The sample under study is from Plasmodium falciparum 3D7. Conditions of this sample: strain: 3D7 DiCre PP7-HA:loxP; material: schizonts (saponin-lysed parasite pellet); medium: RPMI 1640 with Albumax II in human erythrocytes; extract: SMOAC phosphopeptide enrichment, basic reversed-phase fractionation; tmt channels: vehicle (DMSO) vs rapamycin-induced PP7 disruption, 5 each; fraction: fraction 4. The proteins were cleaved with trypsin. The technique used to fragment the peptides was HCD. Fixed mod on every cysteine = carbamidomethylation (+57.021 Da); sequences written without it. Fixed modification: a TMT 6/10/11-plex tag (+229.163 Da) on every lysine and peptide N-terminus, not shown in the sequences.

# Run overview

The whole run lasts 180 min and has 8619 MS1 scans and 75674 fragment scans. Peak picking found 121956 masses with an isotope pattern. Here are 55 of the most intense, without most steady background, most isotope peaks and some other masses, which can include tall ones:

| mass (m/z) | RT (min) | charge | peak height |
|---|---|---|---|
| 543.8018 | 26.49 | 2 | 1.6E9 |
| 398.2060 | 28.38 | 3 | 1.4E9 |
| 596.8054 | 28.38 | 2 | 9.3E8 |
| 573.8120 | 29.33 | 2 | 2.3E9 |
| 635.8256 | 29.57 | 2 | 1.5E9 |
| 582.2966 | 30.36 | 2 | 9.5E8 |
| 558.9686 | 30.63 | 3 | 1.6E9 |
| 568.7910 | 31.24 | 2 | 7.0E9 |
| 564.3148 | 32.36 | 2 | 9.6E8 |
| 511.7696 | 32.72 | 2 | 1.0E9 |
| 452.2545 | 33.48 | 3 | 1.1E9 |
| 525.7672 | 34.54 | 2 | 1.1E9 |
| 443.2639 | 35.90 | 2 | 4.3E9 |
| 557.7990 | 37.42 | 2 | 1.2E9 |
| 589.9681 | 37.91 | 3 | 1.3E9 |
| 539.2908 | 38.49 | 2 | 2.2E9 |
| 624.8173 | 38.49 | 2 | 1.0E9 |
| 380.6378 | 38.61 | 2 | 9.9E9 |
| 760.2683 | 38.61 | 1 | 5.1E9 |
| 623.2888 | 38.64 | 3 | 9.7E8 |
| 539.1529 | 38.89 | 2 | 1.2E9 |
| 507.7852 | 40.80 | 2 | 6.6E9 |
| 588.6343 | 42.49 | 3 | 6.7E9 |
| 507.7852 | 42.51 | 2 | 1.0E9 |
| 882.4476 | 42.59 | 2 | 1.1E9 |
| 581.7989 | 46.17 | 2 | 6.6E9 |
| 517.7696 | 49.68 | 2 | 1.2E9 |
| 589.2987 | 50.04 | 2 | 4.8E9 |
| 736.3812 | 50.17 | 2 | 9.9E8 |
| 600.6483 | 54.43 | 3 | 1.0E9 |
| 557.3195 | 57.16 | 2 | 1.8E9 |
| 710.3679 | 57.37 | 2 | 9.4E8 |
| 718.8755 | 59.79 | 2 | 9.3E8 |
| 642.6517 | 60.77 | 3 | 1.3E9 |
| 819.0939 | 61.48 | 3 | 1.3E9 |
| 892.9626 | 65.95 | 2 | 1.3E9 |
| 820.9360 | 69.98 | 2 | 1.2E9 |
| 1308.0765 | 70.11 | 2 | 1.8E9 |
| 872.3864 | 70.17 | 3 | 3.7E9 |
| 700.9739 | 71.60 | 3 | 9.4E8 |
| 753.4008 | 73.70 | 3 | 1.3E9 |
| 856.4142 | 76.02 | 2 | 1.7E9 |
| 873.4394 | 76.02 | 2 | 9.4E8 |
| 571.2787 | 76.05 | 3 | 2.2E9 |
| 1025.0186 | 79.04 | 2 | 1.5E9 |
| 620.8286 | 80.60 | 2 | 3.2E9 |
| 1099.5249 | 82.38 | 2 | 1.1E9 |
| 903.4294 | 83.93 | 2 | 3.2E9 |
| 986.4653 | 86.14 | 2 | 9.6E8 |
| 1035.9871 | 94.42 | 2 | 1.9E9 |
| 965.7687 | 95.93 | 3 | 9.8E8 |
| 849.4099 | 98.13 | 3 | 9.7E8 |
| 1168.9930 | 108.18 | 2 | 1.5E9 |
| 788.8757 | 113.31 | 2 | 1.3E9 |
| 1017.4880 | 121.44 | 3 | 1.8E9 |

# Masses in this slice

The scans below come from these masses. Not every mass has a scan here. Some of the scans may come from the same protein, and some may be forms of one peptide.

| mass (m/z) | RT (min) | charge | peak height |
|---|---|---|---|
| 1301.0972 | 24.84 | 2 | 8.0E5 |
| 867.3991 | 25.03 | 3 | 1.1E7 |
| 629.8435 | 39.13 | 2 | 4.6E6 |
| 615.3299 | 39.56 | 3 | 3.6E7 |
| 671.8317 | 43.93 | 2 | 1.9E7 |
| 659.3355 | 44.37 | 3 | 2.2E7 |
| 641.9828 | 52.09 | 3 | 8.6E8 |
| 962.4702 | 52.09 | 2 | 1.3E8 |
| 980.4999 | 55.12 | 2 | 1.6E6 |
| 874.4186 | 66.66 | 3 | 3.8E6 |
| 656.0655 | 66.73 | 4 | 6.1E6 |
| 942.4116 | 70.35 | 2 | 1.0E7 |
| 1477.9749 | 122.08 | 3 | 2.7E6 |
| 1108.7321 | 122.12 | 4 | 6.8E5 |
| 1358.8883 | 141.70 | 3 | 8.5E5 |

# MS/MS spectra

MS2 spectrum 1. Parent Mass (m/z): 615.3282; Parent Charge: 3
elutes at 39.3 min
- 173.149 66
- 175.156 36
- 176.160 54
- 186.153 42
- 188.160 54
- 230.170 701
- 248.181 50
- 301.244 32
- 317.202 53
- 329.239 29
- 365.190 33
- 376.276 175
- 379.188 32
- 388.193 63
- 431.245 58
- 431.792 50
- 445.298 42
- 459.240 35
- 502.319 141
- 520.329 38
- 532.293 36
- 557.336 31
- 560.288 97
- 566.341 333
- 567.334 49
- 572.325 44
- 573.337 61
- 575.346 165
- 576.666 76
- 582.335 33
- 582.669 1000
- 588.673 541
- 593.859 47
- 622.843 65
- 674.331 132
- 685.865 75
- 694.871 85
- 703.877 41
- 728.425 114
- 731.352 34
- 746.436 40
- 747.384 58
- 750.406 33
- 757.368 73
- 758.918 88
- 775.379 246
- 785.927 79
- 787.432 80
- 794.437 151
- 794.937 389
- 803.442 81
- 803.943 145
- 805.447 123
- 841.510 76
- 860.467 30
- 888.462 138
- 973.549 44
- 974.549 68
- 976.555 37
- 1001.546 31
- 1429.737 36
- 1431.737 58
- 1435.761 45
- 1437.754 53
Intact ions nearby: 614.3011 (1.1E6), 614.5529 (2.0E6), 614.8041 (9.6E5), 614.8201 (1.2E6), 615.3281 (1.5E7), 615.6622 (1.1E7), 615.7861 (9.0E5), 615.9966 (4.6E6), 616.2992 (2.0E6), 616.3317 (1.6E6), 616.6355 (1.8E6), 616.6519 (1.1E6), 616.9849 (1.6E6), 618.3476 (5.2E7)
Assignment: SNENTIISRGS(ph)K
Match probability: 85%
Not ruled out: SNENTIIS(ph)RGSK, probability 15%
Peak assignments (best match):
ion	m/z
precursor-H3PO4+++	582.669
intact tag	230.170
b5	775.379
y1	376.276
y3-H3PO4	502.319
b6	888.462
b4	674.331
b3	560.288
b11-H3PO4++	685.865
b5-H2O	757.368
b9++	622.843
a5	747.384
b2	431.245
b1	317.202
y9-H3PO4++	593.859
a7	973.549
y2-H3PO4	445.298
a3	532.293
b7	1001.546
a6	860.467

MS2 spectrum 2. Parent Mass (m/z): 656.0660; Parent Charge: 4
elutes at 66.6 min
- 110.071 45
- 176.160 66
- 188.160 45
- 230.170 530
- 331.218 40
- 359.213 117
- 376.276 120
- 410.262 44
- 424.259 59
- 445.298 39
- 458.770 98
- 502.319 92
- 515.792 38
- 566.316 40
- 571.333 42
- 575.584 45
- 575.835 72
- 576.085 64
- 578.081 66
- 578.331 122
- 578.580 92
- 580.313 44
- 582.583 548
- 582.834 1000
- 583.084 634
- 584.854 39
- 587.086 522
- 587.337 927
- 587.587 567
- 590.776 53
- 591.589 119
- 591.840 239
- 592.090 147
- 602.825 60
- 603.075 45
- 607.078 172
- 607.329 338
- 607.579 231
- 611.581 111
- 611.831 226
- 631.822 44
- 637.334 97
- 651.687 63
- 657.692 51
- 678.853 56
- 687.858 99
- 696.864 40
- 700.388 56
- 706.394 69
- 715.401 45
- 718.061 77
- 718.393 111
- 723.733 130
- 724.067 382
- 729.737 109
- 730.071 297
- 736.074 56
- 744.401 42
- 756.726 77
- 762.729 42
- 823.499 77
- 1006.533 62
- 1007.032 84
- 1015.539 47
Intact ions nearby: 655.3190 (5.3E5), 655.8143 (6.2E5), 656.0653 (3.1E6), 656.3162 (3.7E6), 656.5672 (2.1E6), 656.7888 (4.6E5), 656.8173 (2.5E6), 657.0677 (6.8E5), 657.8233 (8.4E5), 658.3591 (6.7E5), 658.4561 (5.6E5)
Assignment: EMKS(ph)NENTIIS(ph)RGS(ph)K
Match probability: 85%
Peak assignments:
ion	m/z
intact tag	230.170
y1	376.276
b1	359.213
b8-H3PO4++	687.858
b4-H3PO4++	458.770
b7-H3PO4++	637.334
y3-H3PO4	502.319
b3++	424.259
b6-H3PO4++	580.313
b9-H3PO4++	744.401
a1	331.218
y2-H3PO4	445.298
b5-H3PO4++	515.792

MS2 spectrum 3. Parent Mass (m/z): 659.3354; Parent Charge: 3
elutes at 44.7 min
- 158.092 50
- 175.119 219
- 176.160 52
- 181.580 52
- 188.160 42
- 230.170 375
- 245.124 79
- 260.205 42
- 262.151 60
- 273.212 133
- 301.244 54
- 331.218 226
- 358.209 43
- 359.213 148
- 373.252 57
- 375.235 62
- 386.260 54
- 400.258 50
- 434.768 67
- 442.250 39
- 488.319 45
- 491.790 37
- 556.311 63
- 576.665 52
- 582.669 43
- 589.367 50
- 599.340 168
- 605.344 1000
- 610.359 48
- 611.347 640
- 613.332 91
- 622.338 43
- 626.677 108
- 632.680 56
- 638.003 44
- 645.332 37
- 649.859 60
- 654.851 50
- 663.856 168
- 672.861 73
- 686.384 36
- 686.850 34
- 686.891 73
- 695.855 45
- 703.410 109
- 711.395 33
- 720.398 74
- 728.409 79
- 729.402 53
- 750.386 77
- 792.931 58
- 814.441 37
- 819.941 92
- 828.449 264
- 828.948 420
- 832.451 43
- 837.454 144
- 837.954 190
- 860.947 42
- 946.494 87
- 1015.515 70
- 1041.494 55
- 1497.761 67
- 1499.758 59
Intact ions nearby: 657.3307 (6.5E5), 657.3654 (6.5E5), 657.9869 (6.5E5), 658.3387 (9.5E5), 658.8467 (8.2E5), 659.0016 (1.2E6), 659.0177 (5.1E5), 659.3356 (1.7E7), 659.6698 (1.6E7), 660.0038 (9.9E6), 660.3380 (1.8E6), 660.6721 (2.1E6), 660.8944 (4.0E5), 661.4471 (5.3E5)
Assignment: EM(ox)KS(ph)NENTIISR
Match probability: 99%
Peak assignments:
ion	m/z
intact tag	230.170
a1	331.218
y1	175.119
b1	359.213
y6	703.410
precursor-H3PO4+++	626.677
y8	946.494
y2-NH3	245.124
y10-H3PO4++	686.891
y9-H3PO4	1015.515
y3	375.235
y2	262.151
y1-NH3	158.092
y5	589.367
b8-H3PO4++	695.855
y4	488.319
precursor-CH4SO+++	638.003
y3-NH3	358.209
y7	832.451
b2-CH4SO	442.250
b7-H3PO4++	645.332
y7-H2O	814.441
y6-NH3	686.384

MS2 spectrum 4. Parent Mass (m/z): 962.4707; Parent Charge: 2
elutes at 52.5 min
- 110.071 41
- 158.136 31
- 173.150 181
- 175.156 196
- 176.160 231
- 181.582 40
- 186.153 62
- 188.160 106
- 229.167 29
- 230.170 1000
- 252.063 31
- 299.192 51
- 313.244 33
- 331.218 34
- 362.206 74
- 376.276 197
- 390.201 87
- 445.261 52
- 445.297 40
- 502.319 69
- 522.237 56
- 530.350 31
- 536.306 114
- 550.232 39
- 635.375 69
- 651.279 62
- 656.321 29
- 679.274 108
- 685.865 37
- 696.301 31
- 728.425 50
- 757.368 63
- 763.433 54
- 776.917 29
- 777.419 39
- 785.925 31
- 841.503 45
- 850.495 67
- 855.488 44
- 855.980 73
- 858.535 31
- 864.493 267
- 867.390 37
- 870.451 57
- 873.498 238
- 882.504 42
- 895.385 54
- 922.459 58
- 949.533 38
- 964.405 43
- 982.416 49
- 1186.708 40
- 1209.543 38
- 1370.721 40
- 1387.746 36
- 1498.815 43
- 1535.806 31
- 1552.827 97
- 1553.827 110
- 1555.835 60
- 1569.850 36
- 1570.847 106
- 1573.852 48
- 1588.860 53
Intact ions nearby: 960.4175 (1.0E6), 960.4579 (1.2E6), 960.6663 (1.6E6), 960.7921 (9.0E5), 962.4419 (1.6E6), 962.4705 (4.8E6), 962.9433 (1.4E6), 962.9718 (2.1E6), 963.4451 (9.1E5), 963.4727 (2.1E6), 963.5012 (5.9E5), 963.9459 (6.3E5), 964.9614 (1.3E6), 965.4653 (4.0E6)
Assignment: S(ph)NENTIISRGS(ph)K
Match probability: 85%
Peak assignments:
ion	m/z
intact tag	230.170
y1	376.276
y3-H3PO4	502.319
b5-H3PO4	757.368
b6-H3PO4	870.451
y9-H3PO4	1186.708
y2-H3PO4	445.297
y6-H3PO4	858.535
b4-H3PO4	656.321

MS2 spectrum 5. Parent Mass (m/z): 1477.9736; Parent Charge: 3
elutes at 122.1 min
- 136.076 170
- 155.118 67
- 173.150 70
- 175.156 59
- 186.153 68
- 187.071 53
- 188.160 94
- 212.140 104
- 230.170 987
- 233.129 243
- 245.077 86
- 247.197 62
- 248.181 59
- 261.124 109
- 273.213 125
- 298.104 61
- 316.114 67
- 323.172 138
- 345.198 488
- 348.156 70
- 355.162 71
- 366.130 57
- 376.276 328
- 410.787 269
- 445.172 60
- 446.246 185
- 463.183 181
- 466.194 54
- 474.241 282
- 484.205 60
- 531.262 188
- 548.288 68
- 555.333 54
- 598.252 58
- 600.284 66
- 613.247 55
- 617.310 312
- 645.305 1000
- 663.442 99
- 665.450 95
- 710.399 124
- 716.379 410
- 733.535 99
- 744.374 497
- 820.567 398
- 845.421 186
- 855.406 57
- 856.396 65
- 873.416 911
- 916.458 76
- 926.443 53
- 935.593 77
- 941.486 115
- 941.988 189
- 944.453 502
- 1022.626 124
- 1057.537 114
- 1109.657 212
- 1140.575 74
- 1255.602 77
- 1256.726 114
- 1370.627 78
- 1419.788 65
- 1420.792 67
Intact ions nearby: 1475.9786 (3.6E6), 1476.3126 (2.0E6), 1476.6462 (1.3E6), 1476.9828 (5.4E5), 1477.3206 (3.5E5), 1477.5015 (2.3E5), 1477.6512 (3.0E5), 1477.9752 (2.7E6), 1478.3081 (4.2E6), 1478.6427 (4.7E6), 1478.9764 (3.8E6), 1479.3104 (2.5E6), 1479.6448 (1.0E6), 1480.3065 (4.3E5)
Assignment: DEGNVEALT(ph)DDGEEGS(ph)IDEADPYSDYFSSDSKK
Match probability: 85%
Not ruled out: DEGNVEALT(ph)DDGEEGSIDEADPY(ph)SDYFSSDSKK, probability 5%
Peak assignments (best match):
ion	m/z
b4	645.305
intact tag	230.170
b6	873.416
b7	944.453
b5	744.374
b1	345.198
a5	716.379
y3	820.567
y1	376.276
a4	617.310
b2	474.241
y3++	410.787
int(PY-CO)	233.129
y6	1109.657
y12++ 13C	941.988
b3	531.262
a6	845.421
a2	446.246
int(DPYS)	463.183
imm(Y)	136.076
y8++	710.399
y5	1022.626
y12++	941.486
b8	1057.537
y7	1256.726
int(PY)	261.124
y2	733.535
int(DE)	245.077
b11-H3PO4	1370.627
b10-H3PO4	1255.602
y4	935.593
a7	916.458
b9-H3PO4	1140.575
int(PYS)	348.156
int(GEE)	316.114
y8 13C	1420.792
y8	1419.788
b6-NH3	856.396
int(GEE-H2O)	298.104
int(YSD)	366.130
b6-H2O	855.406
y6++	555.333
b7-H2O	926.443
int(EG)	187.071

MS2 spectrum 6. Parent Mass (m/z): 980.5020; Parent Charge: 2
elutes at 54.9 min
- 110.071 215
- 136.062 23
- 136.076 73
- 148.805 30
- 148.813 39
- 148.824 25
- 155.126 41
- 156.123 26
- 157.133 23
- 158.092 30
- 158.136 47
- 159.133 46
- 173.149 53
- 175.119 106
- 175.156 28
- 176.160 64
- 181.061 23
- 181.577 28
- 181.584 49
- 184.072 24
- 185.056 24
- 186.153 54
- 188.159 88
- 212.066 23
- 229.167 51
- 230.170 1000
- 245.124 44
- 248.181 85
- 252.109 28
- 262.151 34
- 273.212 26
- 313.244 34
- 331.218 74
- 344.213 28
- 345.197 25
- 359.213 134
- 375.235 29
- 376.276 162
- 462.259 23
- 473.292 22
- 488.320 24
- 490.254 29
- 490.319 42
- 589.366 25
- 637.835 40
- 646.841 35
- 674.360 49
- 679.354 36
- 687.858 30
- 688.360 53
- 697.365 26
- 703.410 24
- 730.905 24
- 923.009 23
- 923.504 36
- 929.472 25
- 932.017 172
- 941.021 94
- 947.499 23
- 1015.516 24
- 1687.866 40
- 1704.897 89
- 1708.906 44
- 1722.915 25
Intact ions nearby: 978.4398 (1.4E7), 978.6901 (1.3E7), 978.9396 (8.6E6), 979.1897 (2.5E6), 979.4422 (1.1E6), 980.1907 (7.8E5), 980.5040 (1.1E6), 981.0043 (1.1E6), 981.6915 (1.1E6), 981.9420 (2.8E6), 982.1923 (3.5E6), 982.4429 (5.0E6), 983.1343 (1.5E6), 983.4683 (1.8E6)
Against scan 3, this peptide measures about 15.99 Da lighter. Recurring here: that scan's b1, y1, y2, y3, y4, y5 and y6.
Assignment: EMKS(ph)NENTIISR
Match probability: 99%
Peak assignments:
ion	m/z
intact tag	230.170
b1	359.213
y1	175.119
a1	331.218
y2-NH3	245.124
y2	262.151
b8-H3PO4++	687.858
y1-NH3	158.092
b2	490.254
y3	375.235
y5	589.366
y8-NH3	929.472
y6	703.410
y4	488.320
y9-H3PO4	1015.516
a2	462.259

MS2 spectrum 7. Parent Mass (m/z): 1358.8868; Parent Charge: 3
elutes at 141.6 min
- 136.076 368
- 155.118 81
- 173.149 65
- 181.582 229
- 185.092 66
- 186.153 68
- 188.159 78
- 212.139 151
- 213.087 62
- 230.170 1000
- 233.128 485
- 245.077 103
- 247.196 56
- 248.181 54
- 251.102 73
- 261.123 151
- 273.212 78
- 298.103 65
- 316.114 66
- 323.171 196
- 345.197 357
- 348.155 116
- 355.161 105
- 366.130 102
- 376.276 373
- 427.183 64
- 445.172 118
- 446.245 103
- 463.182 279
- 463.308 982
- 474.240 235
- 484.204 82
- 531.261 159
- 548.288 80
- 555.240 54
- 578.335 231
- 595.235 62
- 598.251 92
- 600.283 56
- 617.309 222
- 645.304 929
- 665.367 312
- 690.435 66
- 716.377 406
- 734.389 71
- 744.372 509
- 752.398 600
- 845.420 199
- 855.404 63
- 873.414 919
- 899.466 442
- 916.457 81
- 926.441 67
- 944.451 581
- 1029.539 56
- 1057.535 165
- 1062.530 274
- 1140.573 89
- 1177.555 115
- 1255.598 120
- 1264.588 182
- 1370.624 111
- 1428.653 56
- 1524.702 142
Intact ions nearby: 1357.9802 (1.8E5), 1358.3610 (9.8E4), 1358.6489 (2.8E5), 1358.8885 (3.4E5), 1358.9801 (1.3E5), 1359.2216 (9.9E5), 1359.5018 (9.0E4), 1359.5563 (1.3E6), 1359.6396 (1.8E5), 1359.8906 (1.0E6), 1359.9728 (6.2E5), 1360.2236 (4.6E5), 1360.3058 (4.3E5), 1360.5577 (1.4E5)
Compared with scan 5, this peptide measures about 357.26 Da lighter. Recurring here: that scan's b2, b3, b4, b5, b6, b7, b8 and y1. Shifted by that mass: scan 5's y3 to 463.308 (y2 here), y4 to 578.335 (y3 here), y5 to 665.367 (y4 here), y6 to 752.398 (y5 here), y7 to 899.466 (y6 here).
Assignment: DEGNVEALT(ph)DDGEEGS(ph)IDEADPYSDYFSSDSK
Match probability: 98%
Peak assignments:
ion	m/z
intact tag	230.170
y2	463.308
b4	645.304
b6	873.414
y5	752.398
b7	944.451
b5	744.372
int(PY-CO)	233.128
y6	899.466
a5	716.377
y1	376.276
imm(Y)	136.076
b1	345.197
y4	665.367
int(DPYS)	463.182
y7	1062.530
b2	474.240
y3	578.335
a4	617.309
a6	845.420
y9	1264.588
b8	1057.535
b3	531.261
int(PY)	261.123
y11	1524.702
b10-H3PO4	1255.598
int(PYS)	348.155
y8	1177.555
b11-H3PO4	1370.624
int(DE)	245.077
a2	446.245
int(YSD)	366.130
b9-H3PO4	1140.573
a7	916.457
int(YS)	251.102
y5-H2O	734.389
b7-H2O	926.441
int(GEE)	316.114
int(DP-CO)	185.092
int(GEE-H2O)	298.103
b6-H2O	855.404
int(DP)	213.087
a8	1029.539

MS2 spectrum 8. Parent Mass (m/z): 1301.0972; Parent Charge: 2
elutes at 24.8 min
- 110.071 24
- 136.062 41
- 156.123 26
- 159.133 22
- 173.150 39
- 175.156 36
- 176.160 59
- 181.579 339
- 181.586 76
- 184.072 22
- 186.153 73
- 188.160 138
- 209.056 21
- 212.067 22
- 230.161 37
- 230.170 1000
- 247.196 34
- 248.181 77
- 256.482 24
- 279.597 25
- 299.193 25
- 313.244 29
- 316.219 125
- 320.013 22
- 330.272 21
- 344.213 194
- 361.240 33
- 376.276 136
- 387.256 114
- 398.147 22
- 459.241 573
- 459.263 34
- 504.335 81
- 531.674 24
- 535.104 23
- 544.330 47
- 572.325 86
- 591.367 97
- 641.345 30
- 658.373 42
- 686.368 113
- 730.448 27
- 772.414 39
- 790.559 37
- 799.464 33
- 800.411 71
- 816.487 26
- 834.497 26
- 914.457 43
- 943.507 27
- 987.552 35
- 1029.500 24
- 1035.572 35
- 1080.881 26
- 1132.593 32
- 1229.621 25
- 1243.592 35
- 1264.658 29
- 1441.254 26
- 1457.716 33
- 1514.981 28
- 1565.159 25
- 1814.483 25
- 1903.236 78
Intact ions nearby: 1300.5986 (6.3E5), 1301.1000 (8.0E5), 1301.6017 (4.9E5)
Assignment: NDLNNNNNDNNNS(ph)SRSGAK selected as M+1
Match probability: 95%
Peak assignments:
ion	m/z
intact tag	230.170
b2	459.241
b1	344.213
y1	376.276
a1	316.219
b4	686.368
y4	591.367
b3	572.325
y3	504.335
b5	800.411
a3	544.330
b6	914.457
a4	658.373
a5	772.414
y5-NH3	730.448
y6	834.497
y6-H2O	816.487

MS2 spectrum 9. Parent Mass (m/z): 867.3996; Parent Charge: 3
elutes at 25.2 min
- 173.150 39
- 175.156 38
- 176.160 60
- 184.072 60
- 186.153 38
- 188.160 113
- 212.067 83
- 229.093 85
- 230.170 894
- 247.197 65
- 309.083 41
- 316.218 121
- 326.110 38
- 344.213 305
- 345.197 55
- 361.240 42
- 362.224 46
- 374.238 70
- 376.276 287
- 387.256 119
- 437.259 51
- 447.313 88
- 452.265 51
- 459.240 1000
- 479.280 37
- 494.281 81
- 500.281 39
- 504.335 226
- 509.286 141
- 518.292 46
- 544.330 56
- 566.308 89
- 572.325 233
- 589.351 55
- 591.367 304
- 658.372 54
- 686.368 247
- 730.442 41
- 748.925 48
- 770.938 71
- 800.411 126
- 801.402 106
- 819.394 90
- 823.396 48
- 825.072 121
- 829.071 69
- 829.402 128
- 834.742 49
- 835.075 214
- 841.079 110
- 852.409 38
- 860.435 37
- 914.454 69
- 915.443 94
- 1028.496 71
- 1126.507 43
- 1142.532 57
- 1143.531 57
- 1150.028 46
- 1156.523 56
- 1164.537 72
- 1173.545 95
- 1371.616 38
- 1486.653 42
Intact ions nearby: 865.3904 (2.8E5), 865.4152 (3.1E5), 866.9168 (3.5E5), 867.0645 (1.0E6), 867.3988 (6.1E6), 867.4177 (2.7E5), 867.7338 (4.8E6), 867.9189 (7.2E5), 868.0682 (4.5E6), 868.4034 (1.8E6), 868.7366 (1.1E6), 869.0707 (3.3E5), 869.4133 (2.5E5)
Assignment: NDLNNNNNDNNNS(ph)SRSGAK
Match probability: 95%
Peak assignments:
ion	m/z
b2	459.240
intact tag	230.170
b1	344.213
y4	591.367
y1	376.276
b4	686.368
b3	572.325
y3	504.335
y8-H3PO4++	509.286
b5	800.411
a1	316.218
y9-H3PO4++	566.308
y2	447.313
int(NN)	229.093
b7	1028.496
y5++	374.238
b6	914.454
b8	1142.532
b8 13C	1143.531
a3	544.330
a4	658.372
y7-H3PO4++	452.265
precursor-H3PO4+++	834.742
y5-NH3	730.442
b10	1371.616

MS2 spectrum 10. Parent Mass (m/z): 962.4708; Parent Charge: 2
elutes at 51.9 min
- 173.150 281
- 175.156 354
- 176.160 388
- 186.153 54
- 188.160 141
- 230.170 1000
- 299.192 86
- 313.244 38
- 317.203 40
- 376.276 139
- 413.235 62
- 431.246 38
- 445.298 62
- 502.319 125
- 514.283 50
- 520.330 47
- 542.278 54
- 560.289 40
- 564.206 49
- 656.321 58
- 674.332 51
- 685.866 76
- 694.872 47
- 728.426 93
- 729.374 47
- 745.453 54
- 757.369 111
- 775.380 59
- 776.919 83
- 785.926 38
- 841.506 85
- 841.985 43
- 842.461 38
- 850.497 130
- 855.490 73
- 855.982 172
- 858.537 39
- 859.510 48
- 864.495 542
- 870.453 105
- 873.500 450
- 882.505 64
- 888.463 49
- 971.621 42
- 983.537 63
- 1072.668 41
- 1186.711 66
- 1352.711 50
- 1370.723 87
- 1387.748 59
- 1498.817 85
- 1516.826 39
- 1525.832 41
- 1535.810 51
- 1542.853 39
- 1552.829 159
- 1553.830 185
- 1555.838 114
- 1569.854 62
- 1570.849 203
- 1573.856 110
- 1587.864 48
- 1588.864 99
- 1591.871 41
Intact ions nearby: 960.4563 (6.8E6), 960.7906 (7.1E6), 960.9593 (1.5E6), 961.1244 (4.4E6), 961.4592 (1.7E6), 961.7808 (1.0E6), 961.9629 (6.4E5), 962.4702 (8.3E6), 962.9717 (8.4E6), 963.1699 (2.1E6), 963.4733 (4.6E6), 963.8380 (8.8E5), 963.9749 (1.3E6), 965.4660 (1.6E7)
Assignment: S(ph)NENTIISRGS(ph)K
Match probability: 30%
Not ruled out: S(ph)NENTIIS(ph)RGSK, probability 30%; SNENT(ph)IIS(ph)RGSK, probability 15%; SNENT(ph)IISRGS(ph)K, probability 15%
Peak assignments (best match):
ion	m/z
intact tag	230.170
y1	376.276
y3-H3PO4	502.319
b5-H3PO4	757.369
b6-H3PO4	870.453
y9-H3PO4	1186.711
b7-H3PO4	983.537
y2-H3PO4	445.298
b2-H3PO4	413.235
b4-H3PO4	656.321
b3-H3PO4	542.278
y5-H3PO4	745.453
y7-H3PO4	971.621
y8-H3PO4	1072.668
y6-H3PO4	858.537

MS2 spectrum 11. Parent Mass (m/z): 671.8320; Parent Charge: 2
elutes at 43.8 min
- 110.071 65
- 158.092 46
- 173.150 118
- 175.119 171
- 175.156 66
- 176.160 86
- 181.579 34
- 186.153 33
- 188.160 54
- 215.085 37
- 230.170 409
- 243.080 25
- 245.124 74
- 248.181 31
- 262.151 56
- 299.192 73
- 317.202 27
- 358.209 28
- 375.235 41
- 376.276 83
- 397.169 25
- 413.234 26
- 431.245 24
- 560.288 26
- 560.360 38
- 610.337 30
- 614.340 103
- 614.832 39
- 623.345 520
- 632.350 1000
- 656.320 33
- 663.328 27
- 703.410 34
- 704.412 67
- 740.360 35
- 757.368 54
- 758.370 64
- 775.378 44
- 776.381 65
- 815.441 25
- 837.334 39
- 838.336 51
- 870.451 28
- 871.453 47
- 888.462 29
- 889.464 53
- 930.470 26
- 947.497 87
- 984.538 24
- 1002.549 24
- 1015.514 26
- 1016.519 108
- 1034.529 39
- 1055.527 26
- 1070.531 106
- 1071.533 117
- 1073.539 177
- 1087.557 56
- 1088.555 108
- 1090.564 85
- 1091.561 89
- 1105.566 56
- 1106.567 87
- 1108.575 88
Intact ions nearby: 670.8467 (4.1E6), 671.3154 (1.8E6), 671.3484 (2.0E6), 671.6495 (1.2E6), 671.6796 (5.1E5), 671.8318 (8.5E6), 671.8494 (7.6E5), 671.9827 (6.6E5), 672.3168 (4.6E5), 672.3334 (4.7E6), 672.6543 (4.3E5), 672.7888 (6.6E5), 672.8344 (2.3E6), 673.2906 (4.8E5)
Compared with scan 6, this peptide measures about 617.34 Da lighter. Recurring here: that scan's y1, y2, y3 and y6.
Assignment: S(ph)NENTIISR
Match probability: 60%
Not ruled out: SNENT(ph)IISR, probability 30%
Peak assignments (best match):
ion	m/z
intact tag	230.170
y1	175.119
y2-NH3	245.124
y2	262.151
b5-H3PO4	757.368
y1-NH3	158.092
y3	375.235
b5-H2O	837.334
y6	703.410
b4-H3PO4	656.320
y3-NH3	358.209
b6-H3PO4	870.451
b2-H3PO4	413.234
b1	397.169

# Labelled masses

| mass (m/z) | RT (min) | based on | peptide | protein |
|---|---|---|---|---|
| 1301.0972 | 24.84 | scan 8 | NDLNNNNNDNNNS(ph)SRSGAK selected as M+1 | P-type Ca(2+) transporter (Q76NN8) (or a close relative) |
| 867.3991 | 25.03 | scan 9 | NDLNNNNNDNNNS(ph)SRSGAK | P-type Ca(2+) transporter (Q76NN8) (or a close relative) |
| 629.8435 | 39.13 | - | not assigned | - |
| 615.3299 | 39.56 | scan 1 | SNENTIISRGS(ph)K (site uncertain) | P-type Ca(2+) transporter (Q76NN8) |
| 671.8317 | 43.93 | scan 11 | S(ph)NENTIISR (site uncertain) | P-type Ca(2+) transporter (Q76NN8) |
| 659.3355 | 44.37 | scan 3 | EM(ox)KS(ph)NENTIISR | P-type Ca(2+) transporter (Q76NN8) |
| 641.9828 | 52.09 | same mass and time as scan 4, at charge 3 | S(ph)NENTIISRGS(ph)K | P-type Ca(2+) transporter (Q76NN8) |
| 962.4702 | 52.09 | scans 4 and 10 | S(ph)NENTIISRGS(ph)K | P-type Ca(2+) transporter (Q76NN8) |
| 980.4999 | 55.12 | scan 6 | EMKS(ph)NENTIISR | P-type Ca(2+) transporter (Q76NN8) |
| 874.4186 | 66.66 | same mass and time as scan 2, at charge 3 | EMKS(ph)NENTIIS(ph)RGS(ph)K | P-type Ca(2+) transporter (Q76NN8) |
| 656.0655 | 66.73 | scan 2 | EMKS(ph)NENTIIS(ph)RGS(ph)K | P-type Ca(2+) transporter (Q76NN8) |
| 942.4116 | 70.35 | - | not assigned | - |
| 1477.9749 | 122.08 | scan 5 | DEGNVEALT(ph)DDGEEGS(ph)IDEADPYSDYFSSDSKK (site uncertain) | P-type Ca(2+) transporter (Q76NN8) |
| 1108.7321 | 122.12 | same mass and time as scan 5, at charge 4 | DEGNVEALT(ph)DDGEEGS(ph)IDEADPYSDYFSSDSKK (site uncertain) | P-type Ca(2+) transporter (Q76NN8) |
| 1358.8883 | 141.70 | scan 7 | DEGNVEALT(ph)DDGEEGS(ph)IDEADPYSDYFSSDSK | P-type Ca(2+) transporter (Q76NN8) |

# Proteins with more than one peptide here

- Scans 1, 2, 3, 4, 5, 6, 7, 8, 9, 10 and 11: 7 peptides of P-type Ca(2+) transporter (PF3D7_0106300, Q76NN8). These scans cover residues 419-451, 454-472 and 479-493 of its 1228 residues. 1 of the peptides could also come from a close relative.